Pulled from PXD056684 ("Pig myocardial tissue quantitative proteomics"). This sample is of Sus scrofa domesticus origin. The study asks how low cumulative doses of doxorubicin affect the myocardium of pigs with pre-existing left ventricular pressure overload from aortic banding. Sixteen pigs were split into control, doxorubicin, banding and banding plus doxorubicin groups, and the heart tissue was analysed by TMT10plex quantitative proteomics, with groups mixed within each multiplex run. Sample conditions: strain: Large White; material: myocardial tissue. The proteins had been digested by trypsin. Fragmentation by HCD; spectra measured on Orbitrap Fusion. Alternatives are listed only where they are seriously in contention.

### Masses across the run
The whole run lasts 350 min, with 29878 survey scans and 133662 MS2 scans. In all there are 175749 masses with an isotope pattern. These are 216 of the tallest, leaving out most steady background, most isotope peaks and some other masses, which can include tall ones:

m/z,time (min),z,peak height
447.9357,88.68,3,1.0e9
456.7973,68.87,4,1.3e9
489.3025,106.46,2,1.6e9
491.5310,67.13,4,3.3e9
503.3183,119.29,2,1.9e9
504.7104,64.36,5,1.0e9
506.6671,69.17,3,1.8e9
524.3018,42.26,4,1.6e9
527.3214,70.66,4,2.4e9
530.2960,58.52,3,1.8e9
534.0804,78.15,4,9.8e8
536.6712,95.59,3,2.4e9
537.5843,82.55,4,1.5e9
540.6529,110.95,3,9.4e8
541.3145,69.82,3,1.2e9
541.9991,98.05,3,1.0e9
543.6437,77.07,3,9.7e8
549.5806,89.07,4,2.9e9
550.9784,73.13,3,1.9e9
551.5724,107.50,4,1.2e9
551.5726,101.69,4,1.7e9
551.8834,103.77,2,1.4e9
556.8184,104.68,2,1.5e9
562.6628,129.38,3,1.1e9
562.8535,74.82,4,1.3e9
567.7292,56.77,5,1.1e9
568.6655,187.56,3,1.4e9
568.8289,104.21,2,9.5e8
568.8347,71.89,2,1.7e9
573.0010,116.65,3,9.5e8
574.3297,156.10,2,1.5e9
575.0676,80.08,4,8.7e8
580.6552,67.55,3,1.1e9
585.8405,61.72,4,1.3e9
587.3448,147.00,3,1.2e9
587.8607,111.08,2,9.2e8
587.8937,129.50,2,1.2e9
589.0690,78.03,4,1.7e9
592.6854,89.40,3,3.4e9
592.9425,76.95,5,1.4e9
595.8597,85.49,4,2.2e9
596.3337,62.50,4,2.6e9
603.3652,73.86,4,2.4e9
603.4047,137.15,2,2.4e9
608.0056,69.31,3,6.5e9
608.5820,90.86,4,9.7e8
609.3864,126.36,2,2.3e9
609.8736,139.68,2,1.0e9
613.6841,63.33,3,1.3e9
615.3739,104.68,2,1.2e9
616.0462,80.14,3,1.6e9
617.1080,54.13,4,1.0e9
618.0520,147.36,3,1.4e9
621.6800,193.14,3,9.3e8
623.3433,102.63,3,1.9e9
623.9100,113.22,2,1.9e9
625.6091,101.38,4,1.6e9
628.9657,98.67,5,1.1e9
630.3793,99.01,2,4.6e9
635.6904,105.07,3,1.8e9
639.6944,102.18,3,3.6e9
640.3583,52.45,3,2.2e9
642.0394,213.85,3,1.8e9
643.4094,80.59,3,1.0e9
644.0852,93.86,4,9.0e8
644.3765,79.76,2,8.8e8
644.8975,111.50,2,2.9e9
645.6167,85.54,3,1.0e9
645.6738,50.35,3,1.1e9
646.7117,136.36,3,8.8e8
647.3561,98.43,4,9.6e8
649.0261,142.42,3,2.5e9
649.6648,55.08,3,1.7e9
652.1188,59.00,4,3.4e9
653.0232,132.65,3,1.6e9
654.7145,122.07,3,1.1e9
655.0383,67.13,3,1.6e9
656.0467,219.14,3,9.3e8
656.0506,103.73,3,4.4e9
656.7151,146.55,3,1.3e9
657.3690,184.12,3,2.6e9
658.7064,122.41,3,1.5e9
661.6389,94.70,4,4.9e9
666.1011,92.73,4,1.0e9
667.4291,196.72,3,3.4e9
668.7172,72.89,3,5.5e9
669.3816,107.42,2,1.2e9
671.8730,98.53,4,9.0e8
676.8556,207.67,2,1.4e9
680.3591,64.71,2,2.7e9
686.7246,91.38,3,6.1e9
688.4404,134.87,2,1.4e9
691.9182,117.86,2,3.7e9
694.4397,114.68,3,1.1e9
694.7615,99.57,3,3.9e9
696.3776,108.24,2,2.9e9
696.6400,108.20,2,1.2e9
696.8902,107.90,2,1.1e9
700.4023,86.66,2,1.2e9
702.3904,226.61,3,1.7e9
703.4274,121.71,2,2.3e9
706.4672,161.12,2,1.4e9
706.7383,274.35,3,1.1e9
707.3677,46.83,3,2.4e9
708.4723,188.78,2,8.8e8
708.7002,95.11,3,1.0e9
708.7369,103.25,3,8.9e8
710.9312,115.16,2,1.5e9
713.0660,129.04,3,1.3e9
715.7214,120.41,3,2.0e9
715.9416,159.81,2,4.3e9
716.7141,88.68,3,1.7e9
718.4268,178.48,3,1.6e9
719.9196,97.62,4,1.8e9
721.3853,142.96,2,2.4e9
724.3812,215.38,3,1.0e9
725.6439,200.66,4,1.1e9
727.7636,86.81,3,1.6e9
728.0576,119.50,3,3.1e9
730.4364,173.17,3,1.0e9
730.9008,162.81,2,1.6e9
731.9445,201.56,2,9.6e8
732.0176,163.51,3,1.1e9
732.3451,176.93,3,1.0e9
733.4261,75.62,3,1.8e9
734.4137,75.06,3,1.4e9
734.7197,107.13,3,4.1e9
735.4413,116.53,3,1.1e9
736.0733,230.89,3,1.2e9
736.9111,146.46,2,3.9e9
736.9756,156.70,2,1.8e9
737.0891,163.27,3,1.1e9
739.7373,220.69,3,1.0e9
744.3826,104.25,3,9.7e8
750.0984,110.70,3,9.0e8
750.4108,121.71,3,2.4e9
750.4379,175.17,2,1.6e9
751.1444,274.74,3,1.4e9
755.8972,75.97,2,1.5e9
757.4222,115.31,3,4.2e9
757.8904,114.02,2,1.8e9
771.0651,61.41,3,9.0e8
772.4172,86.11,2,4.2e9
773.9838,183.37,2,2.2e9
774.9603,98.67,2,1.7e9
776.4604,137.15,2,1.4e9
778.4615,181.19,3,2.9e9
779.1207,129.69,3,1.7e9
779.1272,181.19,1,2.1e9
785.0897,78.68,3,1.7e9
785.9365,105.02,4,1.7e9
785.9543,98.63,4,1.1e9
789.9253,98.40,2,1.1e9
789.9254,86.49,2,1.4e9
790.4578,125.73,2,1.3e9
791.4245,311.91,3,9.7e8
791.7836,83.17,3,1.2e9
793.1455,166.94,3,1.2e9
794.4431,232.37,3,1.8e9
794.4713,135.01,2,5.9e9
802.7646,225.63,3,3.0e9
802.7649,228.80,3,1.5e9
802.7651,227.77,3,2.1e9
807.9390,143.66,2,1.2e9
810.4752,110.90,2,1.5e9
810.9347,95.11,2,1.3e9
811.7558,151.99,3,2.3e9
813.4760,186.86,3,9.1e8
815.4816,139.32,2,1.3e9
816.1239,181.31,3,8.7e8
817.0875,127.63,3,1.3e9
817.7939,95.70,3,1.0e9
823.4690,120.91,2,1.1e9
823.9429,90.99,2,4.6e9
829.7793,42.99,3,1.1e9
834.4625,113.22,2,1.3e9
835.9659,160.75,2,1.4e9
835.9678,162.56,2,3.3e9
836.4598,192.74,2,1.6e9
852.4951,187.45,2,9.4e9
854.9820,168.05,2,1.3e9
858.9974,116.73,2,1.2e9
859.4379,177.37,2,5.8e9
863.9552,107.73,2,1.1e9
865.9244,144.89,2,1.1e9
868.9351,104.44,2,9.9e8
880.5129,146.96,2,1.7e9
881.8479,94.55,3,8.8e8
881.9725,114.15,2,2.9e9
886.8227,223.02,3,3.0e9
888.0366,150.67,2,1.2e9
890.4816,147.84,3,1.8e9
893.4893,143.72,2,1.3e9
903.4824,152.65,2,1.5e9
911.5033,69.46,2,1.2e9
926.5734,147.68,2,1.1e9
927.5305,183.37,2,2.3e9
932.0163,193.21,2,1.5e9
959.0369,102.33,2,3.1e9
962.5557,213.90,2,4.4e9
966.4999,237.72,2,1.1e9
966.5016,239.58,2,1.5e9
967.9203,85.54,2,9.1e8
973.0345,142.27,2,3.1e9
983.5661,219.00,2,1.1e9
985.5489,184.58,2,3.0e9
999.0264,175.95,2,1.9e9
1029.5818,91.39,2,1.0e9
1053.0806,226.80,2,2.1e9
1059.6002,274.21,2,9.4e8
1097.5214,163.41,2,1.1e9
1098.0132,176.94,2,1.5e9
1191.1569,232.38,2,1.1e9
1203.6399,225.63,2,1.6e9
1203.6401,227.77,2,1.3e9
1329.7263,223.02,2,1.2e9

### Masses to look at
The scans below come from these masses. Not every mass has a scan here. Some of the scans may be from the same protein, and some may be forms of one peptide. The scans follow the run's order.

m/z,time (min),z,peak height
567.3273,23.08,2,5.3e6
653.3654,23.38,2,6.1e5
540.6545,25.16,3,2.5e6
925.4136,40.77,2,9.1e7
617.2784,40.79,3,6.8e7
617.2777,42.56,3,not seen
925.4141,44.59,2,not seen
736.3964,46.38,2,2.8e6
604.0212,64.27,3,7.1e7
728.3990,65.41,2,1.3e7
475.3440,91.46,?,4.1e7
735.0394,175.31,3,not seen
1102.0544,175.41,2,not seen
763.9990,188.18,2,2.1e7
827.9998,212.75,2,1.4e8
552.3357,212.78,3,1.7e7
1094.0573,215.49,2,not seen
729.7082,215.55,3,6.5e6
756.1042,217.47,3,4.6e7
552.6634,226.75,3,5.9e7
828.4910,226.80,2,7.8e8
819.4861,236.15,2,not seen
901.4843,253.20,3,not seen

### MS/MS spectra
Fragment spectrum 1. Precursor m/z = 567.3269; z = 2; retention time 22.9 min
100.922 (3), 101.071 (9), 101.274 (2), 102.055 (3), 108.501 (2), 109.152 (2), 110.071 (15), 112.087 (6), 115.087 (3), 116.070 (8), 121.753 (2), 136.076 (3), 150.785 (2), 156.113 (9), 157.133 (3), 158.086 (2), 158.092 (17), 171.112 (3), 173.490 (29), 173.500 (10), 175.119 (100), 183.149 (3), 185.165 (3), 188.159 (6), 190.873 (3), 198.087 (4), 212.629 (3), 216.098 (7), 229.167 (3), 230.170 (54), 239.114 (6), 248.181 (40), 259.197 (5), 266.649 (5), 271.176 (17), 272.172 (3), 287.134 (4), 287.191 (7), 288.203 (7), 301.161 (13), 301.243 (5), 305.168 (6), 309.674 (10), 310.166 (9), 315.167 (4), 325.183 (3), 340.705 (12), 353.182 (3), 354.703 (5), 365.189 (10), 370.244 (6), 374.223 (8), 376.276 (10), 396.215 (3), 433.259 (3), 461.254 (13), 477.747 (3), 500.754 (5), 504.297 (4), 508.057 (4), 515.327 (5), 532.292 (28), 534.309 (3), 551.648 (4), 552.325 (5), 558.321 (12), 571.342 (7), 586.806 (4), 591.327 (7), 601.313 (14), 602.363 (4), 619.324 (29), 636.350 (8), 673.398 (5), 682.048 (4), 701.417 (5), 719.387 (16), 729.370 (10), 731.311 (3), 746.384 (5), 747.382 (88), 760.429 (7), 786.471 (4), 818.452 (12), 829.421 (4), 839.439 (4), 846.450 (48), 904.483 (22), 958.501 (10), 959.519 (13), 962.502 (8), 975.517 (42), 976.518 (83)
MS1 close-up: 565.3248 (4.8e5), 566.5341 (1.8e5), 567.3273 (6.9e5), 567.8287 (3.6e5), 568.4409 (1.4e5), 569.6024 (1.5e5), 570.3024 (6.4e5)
Putative peptide: [TMT6plex]-GSSASQVLR, almost certain, 99%
From: Solute carrier family 25 member 3 (SLC25A3, A0A287BGP7)
Peak annotations:
- y1 +R, 175.12
- y2 +L, 288.20
- y4 +QV, 515.33
- y5 +S, 602.36
- y6 +A, 673.40
- y7 +S, 760.43
- b1 +[TMT6plex]-G, 287.19
- b2 +S, 374.22
- b3 +S, 461.25
- b4 +A, 532.29
- b5 +S, 619.32
- b6 +Q, 747.38
- b7 +V, 846.45
- y1-NH3, 158.09
- y2-NH3, 271.18
- y3-NH3, 370.24
- b5-H2O, 601.31
- b6-H2O, 729.37
- b7-NH3, 829.42
- a1, 259.20
- a3, 433.26
- a4, 504.30
- a5, 591.33
- a6, 719.39
- a7, 818.45
- parent-H2O^2, 558.32
- internal SQ-H2O, 198.09
- internal SQ, 216.10
- internal ASQ, 287.13
- internal SQV, 315.17
- imm. Q, 101.07
- imm. R-NH3, 112.09
- whole tag, 230.17

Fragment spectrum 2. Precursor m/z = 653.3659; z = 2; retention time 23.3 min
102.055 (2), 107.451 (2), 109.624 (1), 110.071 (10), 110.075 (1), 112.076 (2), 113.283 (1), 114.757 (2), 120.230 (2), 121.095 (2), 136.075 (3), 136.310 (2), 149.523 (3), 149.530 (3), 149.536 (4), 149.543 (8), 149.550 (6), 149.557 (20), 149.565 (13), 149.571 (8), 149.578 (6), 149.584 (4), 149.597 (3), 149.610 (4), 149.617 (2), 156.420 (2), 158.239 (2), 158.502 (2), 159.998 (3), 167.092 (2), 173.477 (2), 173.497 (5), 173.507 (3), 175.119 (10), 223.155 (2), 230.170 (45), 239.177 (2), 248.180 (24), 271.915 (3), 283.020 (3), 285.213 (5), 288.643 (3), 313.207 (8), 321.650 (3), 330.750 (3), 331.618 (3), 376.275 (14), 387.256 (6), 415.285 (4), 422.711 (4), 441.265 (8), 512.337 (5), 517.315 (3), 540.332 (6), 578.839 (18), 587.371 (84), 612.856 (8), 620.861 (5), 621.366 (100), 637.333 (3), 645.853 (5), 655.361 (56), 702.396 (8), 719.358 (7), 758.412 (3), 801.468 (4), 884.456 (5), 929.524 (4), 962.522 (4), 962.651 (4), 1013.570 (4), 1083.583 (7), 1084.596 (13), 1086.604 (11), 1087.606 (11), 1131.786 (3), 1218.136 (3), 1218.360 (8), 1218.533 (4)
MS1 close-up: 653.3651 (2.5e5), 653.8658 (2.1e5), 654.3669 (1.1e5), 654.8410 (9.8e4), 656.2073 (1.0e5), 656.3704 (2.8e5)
Putative peptide: [TMT6plex]-M[Oxidation]QVDPNK[TMT6plex], almost certain, 98%
From: Solute carrier family 25 member 3 (SLC25A3, A0A287BGP7)
Peak annotations:
- y1 +K[TMT6plex], 376.28
- y3 +PN, 587.37
- y4 +D, 702.40
- y5 +V, 801.47
- y6 +Q, 929.52
- b4, 719.36
- b2-CH4SO, 441.27
- b3-CH4SO, 540.33
- b4-CH4SO, 655.36
- parent-CH4SO^2, 621.37
- whole tag, 230.17

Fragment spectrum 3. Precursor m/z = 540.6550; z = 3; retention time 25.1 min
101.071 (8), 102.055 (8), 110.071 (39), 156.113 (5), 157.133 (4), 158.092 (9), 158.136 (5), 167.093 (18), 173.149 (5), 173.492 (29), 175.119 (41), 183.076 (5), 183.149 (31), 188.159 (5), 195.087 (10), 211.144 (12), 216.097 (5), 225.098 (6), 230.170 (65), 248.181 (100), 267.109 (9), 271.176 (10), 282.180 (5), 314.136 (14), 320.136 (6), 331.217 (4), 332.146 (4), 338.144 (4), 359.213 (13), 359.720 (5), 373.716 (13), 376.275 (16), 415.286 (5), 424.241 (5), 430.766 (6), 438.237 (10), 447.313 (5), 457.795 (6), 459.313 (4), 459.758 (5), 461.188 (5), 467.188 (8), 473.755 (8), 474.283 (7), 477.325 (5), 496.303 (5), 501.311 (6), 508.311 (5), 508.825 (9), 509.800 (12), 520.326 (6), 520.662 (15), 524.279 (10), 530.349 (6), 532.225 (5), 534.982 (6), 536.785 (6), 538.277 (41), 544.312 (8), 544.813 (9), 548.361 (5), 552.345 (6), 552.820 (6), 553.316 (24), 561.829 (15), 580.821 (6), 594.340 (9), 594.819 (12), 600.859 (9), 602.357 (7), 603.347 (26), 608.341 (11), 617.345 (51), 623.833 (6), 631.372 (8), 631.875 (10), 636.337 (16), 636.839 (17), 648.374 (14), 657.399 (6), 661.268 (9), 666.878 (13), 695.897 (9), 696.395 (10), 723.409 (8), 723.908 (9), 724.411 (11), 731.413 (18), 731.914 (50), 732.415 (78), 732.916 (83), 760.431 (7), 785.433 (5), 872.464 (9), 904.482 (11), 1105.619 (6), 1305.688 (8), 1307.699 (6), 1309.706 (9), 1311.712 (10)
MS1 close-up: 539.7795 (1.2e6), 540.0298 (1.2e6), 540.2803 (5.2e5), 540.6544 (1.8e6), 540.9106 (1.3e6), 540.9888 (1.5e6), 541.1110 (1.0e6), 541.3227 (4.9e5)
Against scan 1, the neutral mass is about 486.30 Da heavier. The peaks in common include that scan's y1, y5 and y7. Shifted by that mass: that scan's b5 to 1105.62 (b7 here).
Putative peptide: [TMT6plex]-EK[TMT6plex]GSSASQVLR, almost certain, 99%
From: Solute carrier family 25 member 3 (SLC25A3, A0A287BGP7)
Peak annotations:
- y1 +R, 175.12
- y5, 602.36
- y7 +SA, 760.43
- y8^2 +S, 424.24
- y9 +G, 904.48
- y10^2 +K[TMT6plex], 631.37
- b1 +[TMT6plex]-E, 359.21
- b4^2 +K[TMT6plex]GS, 430.77
- b5^2 +S, 474.28
- b6^2 +A, 509.80
- b7 +S, 1105.62
- b7^2, 553.32
- b8^2 +Q, 617.35
- b9^2 +V, 666.88
- y1-NH3, 158.09
- y2-NH3, 271.18
- b7-H2O^2, 544.31
- b8-H2O^2, 608.34
- a1, 331.22
- parent-NH3^3, 534.98
- imm. Q, 101.07
- imm. E, 102.06
- whole tag, 230.17
- b7-H2O^2+i, 544.81
- y10^2+i, 631.88

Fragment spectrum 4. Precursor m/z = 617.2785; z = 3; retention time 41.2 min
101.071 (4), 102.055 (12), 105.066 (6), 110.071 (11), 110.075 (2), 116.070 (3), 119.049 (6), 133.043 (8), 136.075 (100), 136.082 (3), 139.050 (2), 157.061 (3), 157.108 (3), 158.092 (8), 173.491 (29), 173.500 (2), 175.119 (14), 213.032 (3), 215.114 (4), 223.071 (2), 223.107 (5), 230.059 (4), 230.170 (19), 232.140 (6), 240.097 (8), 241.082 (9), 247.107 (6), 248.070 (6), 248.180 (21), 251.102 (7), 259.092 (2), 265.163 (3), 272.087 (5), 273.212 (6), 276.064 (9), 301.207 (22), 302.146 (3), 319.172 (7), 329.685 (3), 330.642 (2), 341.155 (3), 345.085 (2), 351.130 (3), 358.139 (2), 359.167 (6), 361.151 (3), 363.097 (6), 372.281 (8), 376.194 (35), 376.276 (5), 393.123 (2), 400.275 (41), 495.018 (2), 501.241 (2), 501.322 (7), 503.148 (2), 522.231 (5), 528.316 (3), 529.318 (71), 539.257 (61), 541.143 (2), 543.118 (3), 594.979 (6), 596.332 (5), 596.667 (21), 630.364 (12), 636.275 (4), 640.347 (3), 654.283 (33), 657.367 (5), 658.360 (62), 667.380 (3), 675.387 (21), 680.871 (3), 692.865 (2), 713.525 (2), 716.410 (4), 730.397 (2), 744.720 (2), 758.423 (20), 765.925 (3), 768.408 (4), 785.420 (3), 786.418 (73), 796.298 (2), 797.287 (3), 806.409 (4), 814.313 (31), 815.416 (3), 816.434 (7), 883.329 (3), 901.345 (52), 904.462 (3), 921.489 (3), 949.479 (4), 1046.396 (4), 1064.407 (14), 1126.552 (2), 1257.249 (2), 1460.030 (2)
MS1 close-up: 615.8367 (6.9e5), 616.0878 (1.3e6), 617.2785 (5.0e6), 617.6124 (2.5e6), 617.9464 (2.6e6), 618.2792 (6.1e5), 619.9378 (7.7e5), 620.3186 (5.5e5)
Putative peptide: [TMT6plex]-AVEEQYSC[Carbamidomethyl]DYGSGR, almost certain, 99%
From: Solute carrier family 25 member 3 (SLC25A3, A0A287BGP7)
Peak annotations:
- y1 +R, 175.12
- y2 +G, 232.14
- y3 +S, 319.17
- y4 +G, 376.19
- y5 +Y, 539.26
- y6 +D, 654.28
- y7 +C[Carbamidomethyl], 814.31
- y8 +S, 901.35
- y9 +Y, 1064.41
- b1 +[TMT6plex]-A, 301.21
- b2 +V, 400.28
- b3 +E, 529.32
- b4 +E, 658.36
- b5 +Q, 786.42
- b6 +Y, 949.48
- y1-H2O, 157.11
- y1-NH3, 158.09
- y2-NH3, 215.11
- y3-NH3, 302.15
- y4-NH3, 359.17
- y5-NH3, 522.23
- y6-H2O, 636.28
- y7-H2O, 796.30
- y7-NH3, 797.29
- y8-H2O, 883.33
- y9-H2O, 1046.40
- b4-H2O, 640.35
- b5-H2O, 768.41
- a1, 273.21
- a2, 372.28
- a3, 501.32
- a4, 630.36
- a5, 758.42
- a6, 921.49
- internal YS-CO, 223.11
- internal SC[Carbamidomethyl]-H2O, 230.06
- internal EE-H2O, 241.08
- internal SC[Carbamidomethyl], 248.07
- internal YS, 251.10
- internal EE, 259.09
- internal C[Carbamidomethyl]D, 276.06
- internal SC[Carbamidomethyl]D-H2O, 345.09
- internal SC[Carbamidomethyl]D, 363.10
- imm. Q, 101.07
- imm. E, 102.06
- imm. C(cam), 133.04
- imm. Y, 136.08
- whole tag, 230.17

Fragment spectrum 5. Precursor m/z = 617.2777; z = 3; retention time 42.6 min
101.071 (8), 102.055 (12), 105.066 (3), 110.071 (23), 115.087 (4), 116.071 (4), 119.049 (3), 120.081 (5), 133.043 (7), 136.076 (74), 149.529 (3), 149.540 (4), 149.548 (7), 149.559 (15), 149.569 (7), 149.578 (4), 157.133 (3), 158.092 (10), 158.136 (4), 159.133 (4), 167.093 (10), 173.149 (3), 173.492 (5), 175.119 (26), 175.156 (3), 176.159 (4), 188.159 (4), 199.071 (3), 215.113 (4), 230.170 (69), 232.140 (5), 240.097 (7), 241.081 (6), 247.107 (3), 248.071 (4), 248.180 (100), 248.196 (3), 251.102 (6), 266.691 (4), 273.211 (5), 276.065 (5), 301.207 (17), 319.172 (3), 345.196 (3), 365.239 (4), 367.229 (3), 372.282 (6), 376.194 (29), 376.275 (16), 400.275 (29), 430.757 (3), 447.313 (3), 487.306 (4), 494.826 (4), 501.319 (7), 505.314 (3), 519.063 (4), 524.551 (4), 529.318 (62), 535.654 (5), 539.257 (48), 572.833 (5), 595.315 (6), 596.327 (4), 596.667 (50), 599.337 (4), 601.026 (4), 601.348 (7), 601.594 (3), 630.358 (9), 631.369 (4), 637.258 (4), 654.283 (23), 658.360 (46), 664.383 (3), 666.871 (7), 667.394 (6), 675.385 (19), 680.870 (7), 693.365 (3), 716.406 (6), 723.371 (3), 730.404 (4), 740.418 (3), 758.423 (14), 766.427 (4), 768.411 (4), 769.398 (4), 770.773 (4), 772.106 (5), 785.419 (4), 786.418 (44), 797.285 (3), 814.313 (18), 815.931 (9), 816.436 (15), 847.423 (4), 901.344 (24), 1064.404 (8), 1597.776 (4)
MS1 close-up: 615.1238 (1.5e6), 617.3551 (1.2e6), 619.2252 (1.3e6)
The same precursor as scan 4. The peaks in common include scan 4's y2, y3, y4, y5, y6, y7, y8 and y9.
Putative peptide: [TMT6plex]-AVEEQYSC[Carbamidomethyl]DYGSGR, almost certain, 99%
From: Solute carrier family 25 member 3 (SLC25A3, A0A287BGP7)
Peak annotations:
- y1 +R, 175.12
- y2 +G, 232.14
- y3 +S, 319.17
- y4 +G, 376.19
- y5 +Y, 539.26
- y6 +D, 654.28
- y7 +C[Carbamidomethyl], 814.31
- y8 +S, 901.34
- y9 +Y, 1064.40
- b1 +[TMT6plex]-A, 301.21
- b2 +V, 400.28
- b3 +E, 529.32
- b4 +E, 658.36
- b5 +Q, 786.42
- y1-NH3, 158.09
- y2-NH3, 215.11
- y6-NH3, 637.26
- y7-NH3, 797.29
- b5-H2O, 768.41
- b5-NH3, 769.40
- a1, 273.21
- a2, 372.28
- a3, 501.32
- a5, 758.42
- internal SC[Carbamidomethyl], 248.07
- internal YS, 251.10
- internal C[Carbamidomethyl]D, 276.07
- imm. Q, 101.07
- imm. E, 102.06
- imm. C(cam), 133.04
- imm. Y, 136.08
- whole tag, 230.17

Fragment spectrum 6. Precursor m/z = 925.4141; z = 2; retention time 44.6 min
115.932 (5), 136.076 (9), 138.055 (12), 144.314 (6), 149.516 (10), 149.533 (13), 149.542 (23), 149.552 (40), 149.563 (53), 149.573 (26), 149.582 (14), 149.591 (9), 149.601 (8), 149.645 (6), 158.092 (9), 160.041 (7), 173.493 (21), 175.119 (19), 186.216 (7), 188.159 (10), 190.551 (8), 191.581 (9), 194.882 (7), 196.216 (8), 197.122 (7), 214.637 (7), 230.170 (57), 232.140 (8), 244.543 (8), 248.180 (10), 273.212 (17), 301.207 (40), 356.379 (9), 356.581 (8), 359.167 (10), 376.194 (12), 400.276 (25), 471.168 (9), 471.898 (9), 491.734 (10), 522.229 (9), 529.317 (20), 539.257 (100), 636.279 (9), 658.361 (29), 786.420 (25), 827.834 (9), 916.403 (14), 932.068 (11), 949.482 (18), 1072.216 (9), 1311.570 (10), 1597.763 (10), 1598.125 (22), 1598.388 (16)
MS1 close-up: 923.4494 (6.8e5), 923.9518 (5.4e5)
The same neutral mass as scan 4, in a different charge state, but 3 min later. The peaks in common include that scan's b3, b4, b5, b6, y1, y2, y4 and y5.
Putative peptide: [TMT6plex]-AVEEQYSC[Carbamidomethyl]DYGSGR, almost certain, 99%
From: Solute carrier family 25 member 3 (SLC25A3, A0A287BGP7)
Peak annotations:
- y1 +R, 175.12
- y2 +G, 232.14
- y4 +GS, 376.19
- y5 +Y, 539.26
- b1 +[TMT6plex]-A, 301.21
- b2 +V, 400.28
- b3 +E, 529.32
- b4 +E, 658.36
- b5 +Q, 786.42
- b6 +Y, 949.48
- b9 +SC[Carbamidomethyl]D, 1311.57
- y1-NH3, 158.09
- y4-NH3, 359.17
- y5-NH3, 522.23
- y6-H2O, 636.28
- a1, 273.21
- parent-H2O^2, 916.40
- imm. Y, 136.08
- whole tag, 230.17

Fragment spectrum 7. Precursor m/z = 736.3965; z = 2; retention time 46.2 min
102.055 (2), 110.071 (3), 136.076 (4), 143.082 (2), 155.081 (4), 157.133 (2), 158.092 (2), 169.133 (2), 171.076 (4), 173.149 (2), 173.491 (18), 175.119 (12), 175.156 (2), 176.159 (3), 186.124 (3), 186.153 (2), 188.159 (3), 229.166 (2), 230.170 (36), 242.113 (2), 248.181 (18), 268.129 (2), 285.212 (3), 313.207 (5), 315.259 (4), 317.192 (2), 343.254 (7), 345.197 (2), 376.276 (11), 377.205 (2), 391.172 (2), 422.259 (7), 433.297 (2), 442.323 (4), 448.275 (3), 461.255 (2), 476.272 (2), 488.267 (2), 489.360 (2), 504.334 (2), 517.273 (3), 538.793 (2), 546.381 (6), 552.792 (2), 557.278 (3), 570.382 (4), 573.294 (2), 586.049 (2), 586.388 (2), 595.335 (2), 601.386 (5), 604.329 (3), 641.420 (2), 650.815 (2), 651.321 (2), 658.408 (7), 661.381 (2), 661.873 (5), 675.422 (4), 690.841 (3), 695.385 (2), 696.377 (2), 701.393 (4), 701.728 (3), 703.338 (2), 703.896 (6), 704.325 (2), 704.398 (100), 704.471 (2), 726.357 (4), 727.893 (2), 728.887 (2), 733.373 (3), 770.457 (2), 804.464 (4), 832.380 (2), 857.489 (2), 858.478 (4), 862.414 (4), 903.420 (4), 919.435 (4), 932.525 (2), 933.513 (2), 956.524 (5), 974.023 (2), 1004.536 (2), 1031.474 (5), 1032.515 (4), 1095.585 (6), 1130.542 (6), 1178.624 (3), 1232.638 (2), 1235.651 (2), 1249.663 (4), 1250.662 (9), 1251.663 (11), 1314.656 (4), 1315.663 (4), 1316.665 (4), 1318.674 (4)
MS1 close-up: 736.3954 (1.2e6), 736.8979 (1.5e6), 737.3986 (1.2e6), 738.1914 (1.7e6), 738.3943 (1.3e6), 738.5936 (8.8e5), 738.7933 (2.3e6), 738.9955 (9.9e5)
Putative peptide: [TMT6plex]-M[Oxidation]YQEEGLK[TMT6plex], highly likely, 90%
From: Solute carrier family 25 member 3 (SLC25A3, A0A287BGP7)
Peak annotations:
- y1 +K[TMT6plex], 376.28
- y2 +L, 489.36
- y3 +G, 546.38
- y4 +E, 675.42
- y5 +E, 804.46
- y6 +Q, 932.53
- y7 +Y, 1095.59
- b1 +[TMT6plex]-M[Oxidation], 377.21
- b2-CH4SO, 476.27
- b3-CH4SO, 604.33
- b4-CH4SO, 733.37
- b5-CH4SO, 862.41
- b6-CH4SO, 919.44
- b7-CH4SO, 1032.52
- parent-CH4SO^2, 704.40
- imm. E, 102.06
- imm. Y, 136.08
- whole tag, 230.17
Probably co-isolated: [TMT6plex]-IVQAEGEAEAAR (2+), giving y1 175.12, y3 317.19, b2 442.32, y5 517.27, b3 570.38, b4 641.42, y7 703.34, b5 770.46, y8 832.38, y9 903.42, b7 956.52, y10 1031.47, y11 1130.54

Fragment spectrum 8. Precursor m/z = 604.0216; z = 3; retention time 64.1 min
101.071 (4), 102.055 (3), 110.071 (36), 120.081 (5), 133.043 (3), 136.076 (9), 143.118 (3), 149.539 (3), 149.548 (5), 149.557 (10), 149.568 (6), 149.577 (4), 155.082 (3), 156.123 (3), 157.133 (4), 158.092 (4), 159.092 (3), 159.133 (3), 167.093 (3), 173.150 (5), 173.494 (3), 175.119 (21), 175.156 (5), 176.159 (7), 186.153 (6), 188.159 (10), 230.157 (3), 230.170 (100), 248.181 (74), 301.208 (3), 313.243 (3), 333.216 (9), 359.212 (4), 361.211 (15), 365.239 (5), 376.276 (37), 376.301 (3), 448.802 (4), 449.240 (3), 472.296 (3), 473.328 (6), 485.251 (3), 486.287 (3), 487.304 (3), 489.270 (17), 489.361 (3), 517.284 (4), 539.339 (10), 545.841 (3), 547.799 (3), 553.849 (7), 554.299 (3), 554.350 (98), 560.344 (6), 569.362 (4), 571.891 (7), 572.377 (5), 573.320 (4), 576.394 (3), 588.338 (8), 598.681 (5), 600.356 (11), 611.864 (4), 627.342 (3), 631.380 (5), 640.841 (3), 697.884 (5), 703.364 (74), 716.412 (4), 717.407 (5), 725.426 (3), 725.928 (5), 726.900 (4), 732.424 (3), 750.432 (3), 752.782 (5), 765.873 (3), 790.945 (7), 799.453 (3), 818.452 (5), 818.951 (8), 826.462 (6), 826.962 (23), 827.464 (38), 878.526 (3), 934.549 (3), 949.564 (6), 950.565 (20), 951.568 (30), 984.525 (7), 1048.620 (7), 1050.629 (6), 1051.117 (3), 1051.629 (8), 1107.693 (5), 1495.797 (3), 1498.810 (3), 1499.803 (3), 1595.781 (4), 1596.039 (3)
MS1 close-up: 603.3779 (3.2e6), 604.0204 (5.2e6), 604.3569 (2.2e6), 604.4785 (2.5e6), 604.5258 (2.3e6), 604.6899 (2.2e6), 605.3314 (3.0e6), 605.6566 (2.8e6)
Putative peptide: [TMT6plex]-MQVDPNK[TMT6plex]YK[TMT6plex], almost certain, 99%
From: Solute carrier family 25 member 3 (SLC25A3, A0A287BGP7)
Peak annotations:
- y1 +K[TMT6plex], 376.28
- y2 +Y, 539.34
- y3^2 +K[TMT6plex], 448.80
- y5 +PN, 1107.69
- y5^2, 554.35
- y6^2 +D, 611.86
- y8^2 +QV, 725.43
- b1 +[TMT6plex]-M, 361.21
- b2 +Q, 489.27
- b3 +V, 588.34
- b4 +D, 703.36
- y5-NH3^2, 545.84
- a1, 333.22
- a3, 560.34
- internal PNK[TMT6plex], 569.36
- internal PNK[TMT6plex]Y, 732.42
- imm. Q, 101.07
- imm. Y, 136.08
- whole tag, 230.17

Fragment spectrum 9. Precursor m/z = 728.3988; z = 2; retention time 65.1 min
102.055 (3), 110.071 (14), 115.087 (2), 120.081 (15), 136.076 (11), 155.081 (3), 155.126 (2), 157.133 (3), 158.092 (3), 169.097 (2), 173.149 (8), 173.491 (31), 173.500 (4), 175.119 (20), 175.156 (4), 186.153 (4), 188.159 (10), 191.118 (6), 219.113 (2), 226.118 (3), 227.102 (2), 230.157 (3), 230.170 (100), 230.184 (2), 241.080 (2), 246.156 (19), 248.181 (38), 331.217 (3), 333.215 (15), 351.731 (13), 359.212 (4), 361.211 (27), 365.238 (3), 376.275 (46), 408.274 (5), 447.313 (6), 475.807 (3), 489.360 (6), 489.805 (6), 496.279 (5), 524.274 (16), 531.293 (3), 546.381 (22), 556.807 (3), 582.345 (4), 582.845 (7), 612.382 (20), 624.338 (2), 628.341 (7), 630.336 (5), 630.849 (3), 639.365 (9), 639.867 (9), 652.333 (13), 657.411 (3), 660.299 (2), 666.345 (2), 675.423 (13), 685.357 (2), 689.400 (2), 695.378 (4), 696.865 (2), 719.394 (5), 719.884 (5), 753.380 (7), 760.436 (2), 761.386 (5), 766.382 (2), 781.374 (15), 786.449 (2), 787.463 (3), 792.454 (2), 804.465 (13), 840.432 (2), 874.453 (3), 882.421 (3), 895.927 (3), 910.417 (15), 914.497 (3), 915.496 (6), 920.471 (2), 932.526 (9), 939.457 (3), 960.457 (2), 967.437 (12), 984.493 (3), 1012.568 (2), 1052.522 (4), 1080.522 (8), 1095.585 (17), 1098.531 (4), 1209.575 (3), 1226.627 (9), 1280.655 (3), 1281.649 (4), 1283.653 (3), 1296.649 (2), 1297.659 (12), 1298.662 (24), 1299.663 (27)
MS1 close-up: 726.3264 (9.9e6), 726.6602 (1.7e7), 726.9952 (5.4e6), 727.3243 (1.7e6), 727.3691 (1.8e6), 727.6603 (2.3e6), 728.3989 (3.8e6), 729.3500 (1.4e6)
Against scan 7, the neutral mass is about 16.00 Da lighter. Recurring here: that scan's y1, y2, y3, y4, y5, y6 and y7. Shifted by that mass: scan 7's b1 to 361.21.
Putative peptide: [TMT6plex]-MYQEEGLK[TMT6plex], almost certain, 99%
From: Solute carrier family 25 member 3 (SLC25A3, A0A287BGP7)
Peak annotations:
- y1 +K[TMT6plex], 376.28
- y2 +L, 489.36
- y3 +G, 546.38
- y4 +E, 675.42
- y5 +E, 804.47
- y6 +Q, 932.53
- y7 +Y, 1095.59
- b1 +[TMT6plex]-M, 361.21
- b2 +Y, 524.27
- b3 +Q, 652.33
- b4 +E, 781.37
- b5 +E, 910.42
- b6 +G, 967.44
- b7 +L, 1080.52
- y4-H2O, 657.41
- y5-H2O, 786.45
- y6-NH3, 915.50
- a1, 333.22
- a2, 496.28
- a3, 624.34
- a4, 753.38
- a5, 882.42
- a7, 1052.52
- parent-H2O^2, 719.39
- parent-NH3^2, 719.88
- imm. E, 102.06
- imm. Y, 136.08
- whole tag, 230.17

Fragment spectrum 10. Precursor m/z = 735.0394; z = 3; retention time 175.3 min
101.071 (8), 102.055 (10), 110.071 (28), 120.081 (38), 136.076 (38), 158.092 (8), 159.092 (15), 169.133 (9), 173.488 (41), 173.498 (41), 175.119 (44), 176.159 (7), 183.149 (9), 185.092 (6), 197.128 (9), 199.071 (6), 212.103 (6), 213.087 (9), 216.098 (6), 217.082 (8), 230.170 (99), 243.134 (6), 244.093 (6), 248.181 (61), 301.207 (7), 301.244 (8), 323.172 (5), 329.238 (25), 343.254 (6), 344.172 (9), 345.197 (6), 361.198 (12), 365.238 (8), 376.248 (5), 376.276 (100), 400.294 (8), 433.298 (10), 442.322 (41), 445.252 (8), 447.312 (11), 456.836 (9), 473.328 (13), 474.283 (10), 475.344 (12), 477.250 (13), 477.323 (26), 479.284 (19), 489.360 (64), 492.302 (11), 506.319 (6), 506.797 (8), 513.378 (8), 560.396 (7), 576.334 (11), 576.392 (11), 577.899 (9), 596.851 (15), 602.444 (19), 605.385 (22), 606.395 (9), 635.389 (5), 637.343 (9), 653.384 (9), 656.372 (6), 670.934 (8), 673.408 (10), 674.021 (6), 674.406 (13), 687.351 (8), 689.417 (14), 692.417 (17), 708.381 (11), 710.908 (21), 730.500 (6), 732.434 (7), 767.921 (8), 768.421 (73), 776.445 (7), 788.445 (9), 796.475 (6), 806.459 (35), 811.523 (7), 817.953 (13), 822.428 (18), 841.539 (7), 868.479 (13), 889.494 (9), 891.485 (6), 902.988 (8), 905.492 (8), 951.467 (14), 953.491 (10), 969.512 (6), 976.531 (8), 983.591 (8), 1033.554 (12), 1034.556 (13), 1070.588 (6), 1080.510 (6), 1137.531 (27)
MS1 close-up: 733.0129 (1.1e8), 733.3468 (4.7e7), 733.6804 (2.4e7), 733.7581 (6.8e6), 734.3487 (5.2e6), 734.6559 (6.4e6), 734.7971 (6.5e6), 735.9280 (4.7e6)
Putative peptide: [TMT6plex]-VLYSNM[Oxidation]LGEENAYLWR, almost certain, 99%
From: Solute carrier family 25 member 3 (SLC25A3, A0A287BGP7)
Peak annotations:
- y1 +R, 175.12
- y2 +W, 361.20
- y3 +L, 474.28
- y4 +Y, 637.34
- y5 +A, 708.38
- y6 +N, 822.43
- y7 +E, 951.47
- y8 +E, 1080.51
- y9 +G, 1137.53
- b1 +[TMT6plex]-V, 329.24
- b2 +L, 442.32
- b3 +Y, 605.39
- b4 +S, 692.42
- b5 +N, 806.46
- b6 +M[Oxidation], 953.49
- y1-NH3, 158.09
- y2-NH3, 344.17
- b4-H2O, 674.41
- b5-H2O, 788.45
- b6-CH4SO, 889.49
- a1, 301.24
- imm. E, 102.06
- imm. Y, 136.08
- imm. W, 159.09
- whole tag, 230.17

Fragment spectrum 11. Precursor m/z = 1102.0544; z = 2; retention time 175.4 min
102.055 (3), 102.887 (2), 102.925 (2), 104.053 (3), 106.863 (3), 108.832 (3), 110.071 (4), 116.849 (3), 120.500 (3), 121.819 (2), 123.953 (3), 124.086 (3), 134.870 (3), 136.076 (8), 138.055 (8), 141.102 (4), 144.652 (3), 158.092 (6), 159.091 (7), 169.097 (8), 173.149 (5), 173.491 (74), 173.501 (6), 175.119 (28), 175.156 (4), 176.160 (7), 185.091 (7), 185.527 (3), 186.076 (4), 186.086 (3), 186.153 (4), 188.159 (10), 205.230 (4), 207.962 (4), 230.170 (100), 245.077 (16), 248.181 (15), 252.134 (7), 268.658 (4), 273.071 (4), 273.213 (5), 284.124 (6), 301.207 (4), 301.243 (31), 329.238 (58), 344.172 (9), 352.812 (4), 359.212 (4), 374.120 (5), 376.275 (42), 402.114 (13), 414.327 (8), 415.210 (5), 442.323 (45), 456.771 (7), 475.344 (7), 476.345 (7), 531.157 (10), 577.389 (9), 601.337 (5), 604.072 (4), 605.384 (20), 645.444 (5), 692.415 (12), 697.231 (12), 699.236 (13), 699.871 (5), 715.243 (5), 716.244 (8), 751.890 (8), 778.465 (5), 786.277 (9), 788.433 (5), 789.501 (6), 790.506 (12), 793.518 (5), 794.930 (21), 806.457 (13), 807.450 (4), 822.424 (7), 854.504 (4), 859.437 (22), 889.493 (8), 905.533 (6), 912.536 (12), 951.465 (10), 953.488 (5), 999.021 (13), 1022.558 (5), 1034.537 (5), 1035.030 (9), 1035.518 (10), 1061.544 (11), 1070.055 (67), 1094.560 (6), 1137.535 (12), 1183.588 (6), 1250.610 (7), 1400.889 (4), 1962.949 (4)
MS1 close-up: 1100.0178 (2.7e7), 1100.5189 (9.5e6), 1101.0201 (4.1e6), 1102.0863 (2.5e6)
The same neutral mass as scan 10, at another charge and at about the same time. The peaks in common include scan 10's b3, b4, b5, b6, y1, y6, y7 and y9.
Putative peptide: [TMT6plex]-VLYSNM[Oxidation]LGEENAYLWR, almost certain, 99%
From: Solute carrier family 25 member 3 (SLC25A3, A0A287BGP7)
Peak annotations:
- y1 +R, 175.12
- y6, 822.42
- y7 +E, 951.47
- y9 +GE, 1137.54
- y10 +L, 1250.61
- b1 +[TMT6plex]-V, 329.24
- b2 +L, 442.32
- b3 +Y, 605.38
- b4 +S, 692.42
- b5 +N, 806.46
- b6 +M[Oxidation], 953.49
- y1-NH3, 158.09
- y2-NH3, 344.17
- b6-CH4SO, 889.49
- a1, 301.24
- a2, 414.33
- a3, 577.39
- a5, 778.47
- parent-CH4SO^2, 1070.06
- imm. E, 102.06
- imm. M, 104.05
- imm. Y, 136.08
- imm. W, 159.09
- whole tag, 230.17

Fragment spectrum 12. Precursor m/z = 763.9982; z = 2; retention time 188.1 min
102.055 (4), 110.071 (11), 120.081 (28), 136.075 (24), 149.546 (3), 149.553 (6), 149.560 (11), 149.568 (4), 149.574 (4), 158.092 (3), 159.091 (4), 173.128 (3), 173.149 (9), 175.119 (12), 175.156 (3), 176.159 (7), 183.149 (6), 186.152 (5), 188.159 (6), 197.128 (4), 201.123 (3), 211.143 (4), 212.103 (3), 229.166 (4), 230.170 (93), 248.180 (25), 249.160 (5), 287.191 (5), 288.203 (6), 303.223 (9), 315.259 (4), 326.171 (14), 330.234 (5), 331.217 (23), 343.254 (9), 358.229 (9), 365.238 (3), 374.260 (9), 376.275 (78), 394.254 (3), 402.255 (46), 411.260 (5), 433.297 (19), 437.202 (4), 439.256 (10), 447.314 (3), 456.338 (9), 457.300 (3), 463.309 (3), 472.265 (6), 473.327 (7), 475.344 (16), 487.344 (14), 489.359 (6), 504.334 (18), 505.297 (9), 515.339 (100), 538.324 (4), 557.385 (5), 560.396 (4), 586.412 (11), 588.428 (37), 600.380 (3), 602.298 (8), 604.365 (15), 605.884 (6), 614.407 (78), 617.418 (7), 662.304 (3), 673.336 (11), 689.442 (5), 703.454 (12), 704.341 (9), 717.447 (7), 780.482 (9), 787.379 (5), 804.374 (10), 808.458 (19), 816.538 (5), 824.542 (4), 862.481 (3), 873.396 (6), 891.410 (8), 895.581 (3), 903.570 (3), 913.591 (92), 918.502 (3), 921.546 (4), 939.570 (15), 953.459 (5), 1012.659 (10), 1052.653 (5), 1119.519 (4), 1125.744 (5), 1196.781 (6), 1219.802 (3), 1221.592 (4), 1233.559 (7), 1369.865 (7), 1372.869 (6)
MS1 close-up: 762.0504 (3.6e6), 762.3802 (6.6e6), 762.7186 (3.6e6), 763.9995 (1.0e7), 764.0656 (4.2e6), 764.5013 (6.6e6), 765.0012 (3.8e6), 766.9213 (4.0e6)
Putative peptide: [TMT6plex]-TALVPLDLVK[TMT6plex], almost certain, 99%
From: Solute carrier family 25 member 3 (SLC25A3, A0A287BGP7)
Peak annotations:
- y1 +K[TMT6plex], 376.28
- y2 +V, 475.34
- y3 +L, 588.43
- y4 +D, 703.45
- y5 +L, 816.54
- y6 +P, 913.59
- y6^2, 457.30
- y7 +V, 1012.66
- y8 +L, 1125.74
- y9 +A, 1196.78
- b1 +[TMT6plex]-T, 331.22
- b2 +A, 402.26
- b3 +L, 515.34
- b4 +V, 614.41
- b6 +PL, 824.54
- b7 +D, 939.57
- b8 +L, 1052.65
- y6-H2O, 895.58
- a1, 303.22
- a2, 374.26
- a3, 487.34
- a4, 586.41
- internal PL-CO, 183.15
- internal VP, 197.13
- internal PL, 211.14
- internal PLD, 326.17
- internal PLDL, 439.26
- internal PLDLV, 538.32
- whole tag, 230.17

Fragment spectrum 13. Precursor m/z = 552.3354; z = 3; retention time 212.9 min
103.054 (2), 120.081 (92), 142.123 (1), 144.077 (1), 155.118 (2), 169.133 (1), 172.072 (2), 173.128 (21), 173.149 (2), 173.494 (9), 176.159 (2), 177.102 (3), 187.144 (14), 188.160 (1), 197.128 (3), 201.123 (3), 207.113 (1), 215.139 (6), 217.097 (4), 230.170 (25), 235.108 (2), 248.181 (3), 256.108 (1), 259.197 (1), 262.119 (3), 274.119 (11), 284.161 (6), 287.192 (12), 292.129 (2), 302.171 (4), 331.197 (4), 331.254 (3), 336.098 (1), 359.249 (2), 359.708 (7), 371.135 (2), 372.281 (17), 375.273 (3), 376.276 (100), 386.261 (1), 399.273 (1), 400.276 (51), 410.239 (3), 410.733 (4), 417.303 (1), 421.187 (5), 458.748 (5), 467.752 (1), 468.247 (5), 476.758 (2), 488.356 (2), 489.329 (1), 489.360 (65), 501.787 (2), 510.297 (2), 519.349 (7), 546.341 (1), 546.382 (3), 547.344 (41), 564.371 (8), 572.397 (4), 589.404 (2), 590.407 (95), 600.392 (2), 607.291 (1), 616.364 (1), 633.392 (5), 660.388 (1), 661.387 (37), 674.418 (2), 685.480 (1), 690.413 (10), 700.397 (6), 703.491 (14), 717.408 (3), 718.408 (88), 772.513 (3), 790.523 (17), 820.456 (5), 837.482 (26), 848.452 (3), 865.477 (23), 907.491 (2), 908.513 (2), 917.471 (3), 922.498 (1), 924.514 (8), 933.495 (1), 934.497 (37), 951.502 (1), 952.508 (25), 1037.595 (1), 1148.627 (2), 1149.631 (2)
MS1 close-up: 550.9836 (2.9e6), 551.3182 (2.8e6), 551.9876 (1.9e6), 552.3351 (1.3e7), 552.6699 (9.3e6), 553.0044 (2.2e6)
Putative peptide: [TMT6plex]-GIFNGFSITLK[TMT6plex], almost certain, 99%
From: Solute carrier family 25 member 3 (SLC25A3, A0A287BGP7)
Peak annotations:
- y1 +K[TMT6plex], 376.28
- y2 +L, 489.36
- y3 +T, 590.41
- y4 +I, 703.49
- y5 +S, 790.52
- b1 +[TMT6plex]-G, 287.19
- b2 +I, 400.28
- b3 +F, 547.34
- b4 +N, 661.39
- b5 +G, 718.41
- b6 +F, 865.48
- b7 +S, 952.51
- y1-NH3, 359.25
- y3-H2O, 572.40
- y4-H2O, 685.48
- y5-H2O, 772.51
- b5-H2O, 700.40
- b6-NH3, 848.45
- b7-H2O, 934.50
- b9-H2O, 1148.63
- a1, 259.20
- a2, 372.28
- a3, 519.35
- a4, 633.39
- a5, 690.41
- a6, 837.48
- a7, 924.51
- internal NG-CO, 144.08
- internal NG, 172.07
- internal SI-CO, 173.13
- internal IT-CO, 187.14
- internal IT-H2O, 197.13
- internal SI, 201.12
- internal FS-CO, 207.11
- internal IT, 215.14
- internal FS-H2O, 217.10
- internal FS, 235.11
- internal FN, 262.12
- internal GFS-H2O, 274.12
- internal SIT-H2O, 284.16
- internal GFS, 292.13
- internal SIT, 302.17
- imm. F, 120.08
- whole tag, 230.17
- b9-H2O+i, 1149.63

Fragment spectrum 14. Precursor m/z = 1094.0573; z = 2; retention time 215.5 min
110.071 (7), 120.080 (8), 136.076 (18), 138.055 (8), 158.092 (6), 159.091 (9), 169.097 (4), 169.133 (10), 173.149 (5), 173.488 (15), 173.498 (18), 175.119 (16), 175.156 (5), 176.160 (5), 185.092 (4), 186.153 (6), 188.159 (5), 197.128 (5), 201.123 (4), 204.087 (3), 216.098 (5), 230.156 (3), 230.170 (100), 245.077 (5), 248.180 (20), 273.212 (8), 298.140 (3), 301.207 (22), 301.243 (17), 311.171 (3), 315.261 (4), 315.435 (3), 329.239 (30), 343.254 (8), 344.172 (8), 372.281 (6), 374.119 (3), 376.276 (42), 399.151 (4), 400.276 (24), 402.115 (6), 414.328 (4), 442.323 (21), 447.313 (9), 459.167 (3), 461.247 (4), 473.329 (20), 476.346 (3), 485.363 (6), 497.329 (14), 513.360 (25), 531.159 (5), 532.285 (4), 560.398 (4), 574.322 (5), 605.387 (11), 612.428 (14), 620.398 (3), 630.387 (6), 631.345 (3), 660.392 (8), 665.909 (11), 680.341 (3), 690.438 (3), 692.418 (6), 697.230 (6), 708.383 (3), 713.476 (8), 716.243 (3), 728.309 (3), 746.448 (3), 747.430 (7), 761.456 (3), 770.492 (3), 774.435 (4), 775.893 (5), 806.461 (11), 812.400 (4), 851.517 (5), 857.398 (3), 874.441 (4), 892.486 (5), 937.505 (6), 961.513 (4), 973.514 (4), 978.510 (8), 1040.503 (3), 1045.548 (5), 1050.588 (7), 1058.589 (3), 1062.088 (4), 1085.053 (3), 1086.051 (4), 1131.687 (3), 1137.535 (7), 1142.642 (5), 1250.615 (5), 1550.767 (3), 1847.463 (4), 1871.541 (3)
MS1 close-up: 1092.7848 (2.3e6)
Compared with scan 11, this peptide measures about 15.99 Da lighter. Shared peaks include that scan's b1, b2, b3, b4, b5, y1, y9 and y10. Shifted by that mass: scan 11's b6 to 937.51.
Putative peptide: [TMT6plex]-VLYSNMLGEENAYLWR, almost certain, 99%
From: Solute carrier family 25 member 3 (SLC25A3, A0A287BGP7)
Peak annotations:
- y1 +R, 175.12
- y5, 708.38
- y9, 1137.54
- y10 +L, 1250.62
- b1 +[TMT6plex]-V, 329.24
- b2 +L, 442.32
- b3 +Y, 605.39
- b4 +S, 692.42
- b5 +N, 806.46
- b6 +M, 937.51
- b7 +L, 1050.59
- b12, 1550.77
- y1-NH3, 158.09
- y2-NH3, 344.17
- a1, 301.24
- a2, 414.33
- parent-H2O^2, 1085.05
- imm. Y, 136.08
- imm. W, 159.09
- whole tag, 230.17
Probably co-isolated: [TMT6plex]-AVLVTGC[Carbamidomethyl]DSGFGFSLAK[TMT6plex] (2+), giving y1 376.28, b2 400.28, y2 447.31, b3 513.36, y3 560.40, b4 612.43, b5 713.48, b6 770.49, y6 851.52, b8 1045.55, y9 1142.64

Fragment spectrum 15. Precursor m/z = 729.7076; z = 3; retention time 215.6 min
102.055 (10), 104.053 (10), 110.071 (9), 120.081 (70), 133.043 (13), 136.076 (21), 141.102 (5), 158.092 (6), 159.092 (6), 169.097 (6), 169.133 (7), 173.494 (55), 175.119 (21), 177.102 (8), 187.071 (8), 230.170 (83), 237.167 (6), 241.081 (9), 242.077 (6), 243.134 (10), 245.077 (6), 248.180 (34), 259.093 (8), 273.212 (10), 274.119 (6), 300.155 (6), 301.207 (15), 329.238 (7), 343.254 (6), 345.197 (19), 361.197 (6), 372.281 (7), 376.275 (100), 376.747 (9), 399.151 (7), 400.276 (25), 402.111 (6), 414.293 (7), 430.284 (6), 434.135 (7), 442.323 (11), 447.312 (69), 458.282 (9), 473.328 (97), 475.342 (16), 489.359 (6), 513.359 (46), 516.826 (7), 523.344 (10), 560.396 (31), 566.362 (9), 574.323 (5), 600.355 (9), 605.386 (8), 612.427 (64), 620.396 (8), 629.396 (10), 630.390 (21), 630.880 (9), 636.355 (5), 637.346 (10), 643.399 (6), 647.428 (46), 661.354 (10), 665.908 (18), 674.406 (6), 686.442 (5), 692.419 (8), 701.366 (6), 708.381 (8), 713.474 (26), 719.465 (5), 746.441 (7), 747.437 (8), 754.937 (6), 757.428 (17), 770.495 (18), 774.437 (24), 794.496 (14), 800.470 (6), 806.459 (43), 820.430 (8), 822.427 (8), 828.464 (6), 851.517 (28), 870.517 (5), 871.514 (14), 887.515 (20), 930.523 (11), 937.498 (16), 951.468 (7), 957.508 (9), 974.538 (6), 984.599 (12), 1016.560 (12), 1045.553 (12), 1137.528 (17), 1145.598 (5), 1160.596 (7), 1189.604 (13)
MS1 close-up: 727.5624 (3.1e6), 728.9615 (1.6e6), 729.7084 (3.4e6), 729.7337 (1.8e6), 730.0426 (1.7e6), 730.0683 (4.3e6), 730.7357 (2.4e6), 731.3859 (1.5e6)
The same neutral mass as scan 14, at another charge and at about the same time. Shared peaks include that scan's b2, b3, b4, b5, b6, y1, y5 and y9.
Putative peptide: [TMT6plex]-VLYSNMLGEENAYLWR, highly likely, 90%
From: Solute carrier family 25 member 3 (SLC25A3, A0A287BGP7)
Peak annotations:
- y1 +R, 175.12
- y2 +W, 361.20
- y4 +YL, 637.35
- y5 +A, 708.38
- y6 +N, 822.43
- y7 +E, 951.47
- y9 +GE, 1137.53
- b1 +[TMT6plex]-V, 329.24
- b2 +L, 442.32
- b3 +Y, 605.39
- b4 +S, 692.42
- b5 +N, 806.46
- b6 +M, 937.50
- y1-NH3, 158.09
- b4-H2O, 674.41
- imm. E, 102.06
- imm. M, 104.05
- imm. Y, 136.08
- imm. W, 159.09
- whole tag, 230.17
Probably co-isolated: [TMT6plex]-AVLVTGC[Carbamidomethyl]DSGFGFSLAK[TMT6plex] (3+), giving y1 376.28, b2 400.28, y2 447.31, b3 513.36, y3 560.40, b4 612.43, y4 647.43, b5 713.47, b6 770.50, y5 794.50, y6 851.52, b7 930.52, b8 1045.55, b10 1189.60

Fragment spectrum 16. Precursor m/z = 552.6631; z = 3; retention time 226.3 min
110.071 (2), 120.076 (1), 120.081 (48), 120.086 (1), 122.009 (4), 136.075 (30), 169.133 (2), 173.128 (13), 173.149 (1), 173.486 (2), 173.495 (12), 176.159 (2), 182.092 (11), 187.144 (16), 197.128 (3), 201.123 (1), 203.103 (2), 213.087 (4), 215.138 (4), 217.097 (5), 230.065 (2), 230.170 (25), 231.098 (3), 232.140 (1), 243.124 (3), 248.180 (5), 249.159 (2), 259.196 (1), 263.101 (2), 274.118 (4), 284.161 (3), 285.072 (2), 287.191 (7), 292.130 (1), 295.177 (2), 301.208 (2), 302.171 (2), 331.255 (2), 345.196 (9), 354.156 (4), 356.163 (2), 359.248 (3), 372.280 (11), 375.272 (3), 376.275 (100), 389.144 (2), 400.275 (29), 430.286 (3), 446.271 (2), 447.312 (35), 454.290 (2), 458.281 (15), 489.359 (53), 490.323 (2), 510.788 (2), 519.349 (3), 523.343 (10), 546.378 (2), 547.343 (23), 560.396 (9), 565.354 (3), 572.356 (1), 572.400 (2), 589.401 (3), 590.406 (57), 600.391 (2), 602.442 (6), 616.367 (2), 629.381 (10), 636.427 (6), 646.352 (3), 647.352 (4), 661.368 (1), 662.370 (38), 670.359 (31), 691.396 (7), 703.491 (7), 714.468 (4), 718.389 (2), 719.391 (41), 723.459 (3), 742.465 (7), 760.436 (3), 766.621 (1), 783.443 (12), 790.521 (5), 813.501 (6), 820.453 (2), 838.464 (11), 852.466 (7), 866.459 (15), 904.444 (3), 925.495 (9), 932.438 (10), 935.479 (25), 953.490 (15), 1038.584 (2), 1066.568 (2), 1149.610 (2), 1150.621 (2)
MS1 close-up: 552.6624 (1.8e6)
Compared with scan 13, the neutral mass is about 0.98 Da heavier. Recurring here: that scan's b1, b2, b3, y1, y2, y3, y4 and y5. Shifted by that mass: that scan's b4 to 662.37, b5 to 719.39, b6 to 866.46, b7 to 953.49.
Putative peptide: [TMT6plex]-GIFN[Deamidated]GFSITLK[TMT6plex], almost certain, 99%
From: Solute carrier family 25 member 3 (SLC25A3, A0A287BGP7)
Peak annotations:
- y1 +K[TMT6plex], 376.28
- y2 +L, 489.36
- y3 +T, 590.41
- y4 +I, 703.49
- y5 +S, 790.52
- b1 +[TMT6plex]-G, 287.19
- b2 +I, 400.28
- b3 +F, 547.34
- b4 +N[Deamidated], 662.37
- b5 +G, 719.39
- b6 +F, 866.46
- b7 +S, 953.49
- b8 +I, 1066.57
- y1-NH3, 359.25
- y3-H2O, 572.40
- b7-H2O, 935.48
- b9-H2O, 1149.61
- a1, 259.20
- a2, 372.28
- a3, 519.35
- a5, 691.40
- a6, 838.46
- a7, 925.50
- a8, 1038.58
- internal SI-CO, 173.13
- internal IT-CO, 187.14
- internal IT-H2O, 197.13
- internal SI, 201.12
- internal IT, 215.14
- internal FN[Deamidated], 263.10
- internal GFS-H2O, 274.12
- internal SIT-H2O, 284.16
- internal GFS, 292.13
- internal SIT, 302.17
- imm. F, 120.08
- whole tag, 230.17
- b9-H2O+i, 1150.62

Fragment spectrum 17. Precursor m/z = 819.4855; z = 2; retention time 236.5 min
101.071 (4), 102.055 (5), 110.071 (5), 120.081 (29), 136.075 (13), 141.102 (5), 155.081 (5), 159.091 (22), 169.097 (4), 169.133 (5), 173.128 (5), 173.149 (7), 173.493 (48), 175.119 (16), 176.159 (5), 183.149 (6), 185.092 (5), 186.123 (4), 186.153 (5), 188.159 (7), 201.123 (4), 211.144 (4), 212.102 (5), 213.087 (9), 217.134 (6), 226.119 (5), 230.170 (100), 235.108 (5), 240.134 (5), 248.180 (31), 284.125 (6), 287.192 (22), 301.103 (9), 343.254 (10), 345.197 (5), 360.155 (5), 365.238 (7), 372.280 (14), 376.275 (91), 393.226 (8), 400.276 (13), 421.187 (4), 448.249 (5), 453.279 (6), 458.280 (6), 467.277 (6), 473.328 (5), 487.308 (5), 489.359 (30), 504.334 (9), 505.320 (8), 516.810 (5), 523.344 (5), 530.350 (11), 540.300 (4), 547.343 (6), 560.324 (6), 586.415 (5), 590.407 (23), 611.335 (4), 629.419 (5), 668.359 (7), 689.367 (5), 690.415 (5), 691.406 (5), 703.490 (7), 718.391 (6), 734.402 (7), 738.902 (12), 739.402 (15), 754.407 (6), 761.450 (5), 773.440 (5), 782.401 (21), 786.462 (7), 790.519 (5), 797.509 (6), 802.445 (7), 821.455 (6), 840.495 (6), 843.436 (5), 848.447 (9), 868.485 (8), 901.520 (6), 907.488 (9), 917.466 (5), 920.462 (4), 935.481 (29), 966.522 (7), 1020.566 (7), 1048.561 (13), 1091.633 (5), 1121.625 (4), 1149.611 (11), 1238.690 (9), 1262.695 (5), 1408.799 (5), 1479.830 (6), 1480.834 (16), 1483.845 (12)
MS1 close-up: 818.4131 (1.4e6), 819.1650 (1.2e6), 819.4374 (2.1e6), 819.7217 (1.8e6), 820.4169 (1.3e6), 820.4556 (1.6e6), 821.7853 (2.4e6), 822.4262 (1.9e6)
Compared with scan 13, this peptide measures about 17.03 Da lighter. Shared peaks include that scan's b1, b2, b3, y1, y2, y3, y4 and y5. Moved by the same mass: scan 13's b6 to 848.45, b7 to 935.48.
Putative peptide: [TMT6plex]-GIFN[Ammonia-loss]GFSITLK[TMT6plex], more likely than not, 70%
From: Solute carrier family 25 member 3 (SLC25A3, A0A287BGP7), if the peptide is right
Peak annotations:
- y1 +K[TMT6plex], 376.28
- y2 +L, 489.36
- y3 +T, 590.41
- y4 +I, 703.49
- y5 +S, 790.52
- y8 +N[Ammonia-loss]GF, 1091.63
- y9 +F, 1238.69
- b1 +[TMT6plex]-G, 287.19
- b2 +I, 400.28
- b3 +F, 547.34
- b6 +N[Ammonia-loss]GF, 848.45
- b7 +S, 935.48
- b8 +I, 1048.56
- b9 +T, 1149.61
- b10 +L, 1262.70
- y9-NH3^2, 611.34
- b7-H2O, 917.47
- a2, 372.28
- a7, 907.49
- a8, 1020.57
- imm. F, 120.08
- whole tag, 230.17

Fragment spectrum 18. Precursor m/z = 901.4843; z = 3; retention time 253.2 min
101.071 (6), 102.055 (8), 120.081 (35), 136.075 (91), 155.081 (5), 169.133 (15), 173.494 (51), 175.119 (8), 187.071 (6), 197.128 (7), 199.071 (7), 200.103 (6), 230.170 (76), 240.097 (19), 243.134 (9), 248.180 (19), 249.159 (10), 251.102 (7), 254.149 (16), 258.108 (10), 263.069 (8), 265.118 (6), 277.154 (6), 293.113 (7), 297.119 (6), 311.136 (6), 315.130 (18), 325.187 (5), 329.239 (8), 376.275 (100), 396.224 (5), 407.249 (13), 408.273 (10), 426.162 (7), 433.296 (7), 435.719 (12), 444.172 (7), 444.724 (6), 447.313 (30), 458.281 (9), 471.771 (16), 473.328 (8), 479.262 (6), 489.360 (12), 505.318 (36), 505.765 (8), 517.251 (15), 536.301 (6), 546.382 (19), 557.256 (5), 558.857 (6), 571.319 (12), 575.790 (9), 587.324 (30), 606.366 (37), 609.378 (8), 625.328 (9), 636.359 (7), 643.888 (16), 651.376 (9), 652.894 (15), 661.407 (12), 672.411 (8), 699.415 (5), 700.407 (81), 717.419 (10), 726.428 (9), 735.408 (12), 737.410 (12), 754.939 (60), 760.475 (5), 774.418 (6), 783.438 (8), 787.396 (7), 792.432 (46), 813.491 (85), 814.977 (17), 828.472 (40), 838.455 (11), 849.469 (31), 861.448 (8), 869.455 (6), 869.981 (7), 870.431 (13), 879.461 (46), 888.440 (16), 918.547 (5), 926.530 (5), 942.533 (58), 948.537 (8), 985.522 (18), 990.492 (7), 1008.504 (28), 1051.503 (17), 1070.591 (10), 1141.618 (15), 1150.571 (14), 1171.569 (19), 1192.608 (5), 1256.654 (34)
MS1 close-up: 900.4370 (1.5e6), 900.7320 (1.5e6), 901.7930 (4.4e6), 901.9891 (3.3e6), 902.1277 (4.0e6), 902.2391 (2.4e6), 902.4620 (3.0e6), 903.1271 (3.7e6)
Putative peptide: unknown
Some peaks fit a peptide that may have been co-isolated: [TMT6plex]-VEEILEQADYLYESGETEK[TMT6plex] (3+), giving y1 376.28, b2 458.28, y2 505.32, b3 587.32, y3 606.37, b4 700.41, y4 735.41, y5 792.43, b5 813.49, y6 879.46, b6 942.53, y7 1008.50, b7 1070.59, y8 1171.57, b9 1256.65

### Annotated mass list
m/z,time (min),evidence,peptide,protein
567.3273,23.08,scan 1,[TMT6plex]-GSSASQVLR,SLC25A3
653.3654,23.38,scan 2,[TMT6plex]-M[Oxidation]QVDPNK[TMT6plex],SLC25A3
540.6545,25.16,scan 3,[TMT6plex]-EK[TMT6plex]GSSASQVLR,SLC25A3
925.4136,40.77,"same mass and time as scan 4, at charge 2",[TMT6plex]-AVEEQYSC[Carbamidomethyl]DYGSGR,SLC25A3
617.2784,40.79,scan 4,[TMT6plex]-AVEEQYSC[Carbamidomethyl]DYGSGR,SLC25A3
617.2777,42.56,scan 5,[TMT6plex]-AVEEQYSC[Carbamidomethyl]DYGSGR,SLC25A3
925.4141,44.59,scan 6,[TMT6plex]-AVEEQYSC[Carbamidomethyl]DYGSGR,SLC25A3
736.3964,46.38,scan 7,[TMT6plex]-M[Oxidation]YQEEGLK[TMT6plex],SLC25A3
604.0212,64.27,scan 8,[TMT6plex]-MQVDPNK[TMT6plex]YK[TMT6plex],SLC25A3
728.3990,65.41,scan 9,[TMT6plex]-MYQEEGLK[TMT6plex],SLC25A3
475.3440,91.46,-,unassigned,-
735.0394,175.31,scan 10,[TMT6plex]-VLYSNM[Oxidation]LGEENAYLWR,SLC25A3
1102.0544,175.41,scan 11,[TMT6plex]-VLYSNM[Oxidation]LGEENAYLWR,SLC25A3
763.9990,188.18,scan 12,[TMT6plex]-TALVPLDLVK[TMT6plex],SLC25A3
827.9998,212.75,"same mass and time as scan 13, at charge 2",[TMT6plex]-GIFNGFSITLK[TMT6plex],SLC25A3
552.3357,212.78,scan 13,[TMT6plex]-GIFNGFSITLK[TMT6plex],SLC25A3
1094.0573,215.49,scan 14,[TMT6plex]-VLYSNMLGEENAYLWR,SLC25A3
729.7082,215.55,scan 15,[TMT6plex]-VLYSNMLGEENAYLWR,SLC25A3
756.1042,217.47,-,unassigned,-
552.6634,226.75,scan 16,[TMT6plex]-GIFN[Deamidated]GFSITLK[TMT6plex],SLC25A3
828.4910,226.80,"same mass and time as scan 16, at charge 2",[TMT6plex]-GIFN[Deamidated]GFSITLK[TMT6plex],SLC25A3
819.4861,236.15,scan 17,[TMT6plex]-GIFN[Ammonia-loss]GFSITLK[TMT6plex] (uncertain),"SLC25A3, if the peptide is right"
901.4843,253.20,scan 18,unassigned,-

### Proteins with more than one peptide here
- Scans 1, 2, 3, 4, 5, 6, 7, 8, 9, 10, 11, 12, 13, 14, 15 and 16: 9 peptides of Solute carrier family 25 member 3 (SLC25A3, A0A287BGP7). These scans cover residues 95-108, 126-135, 138-157, 191-206, 252-259 and 339-349 of its 413 residues. Scan 17 may belong here too.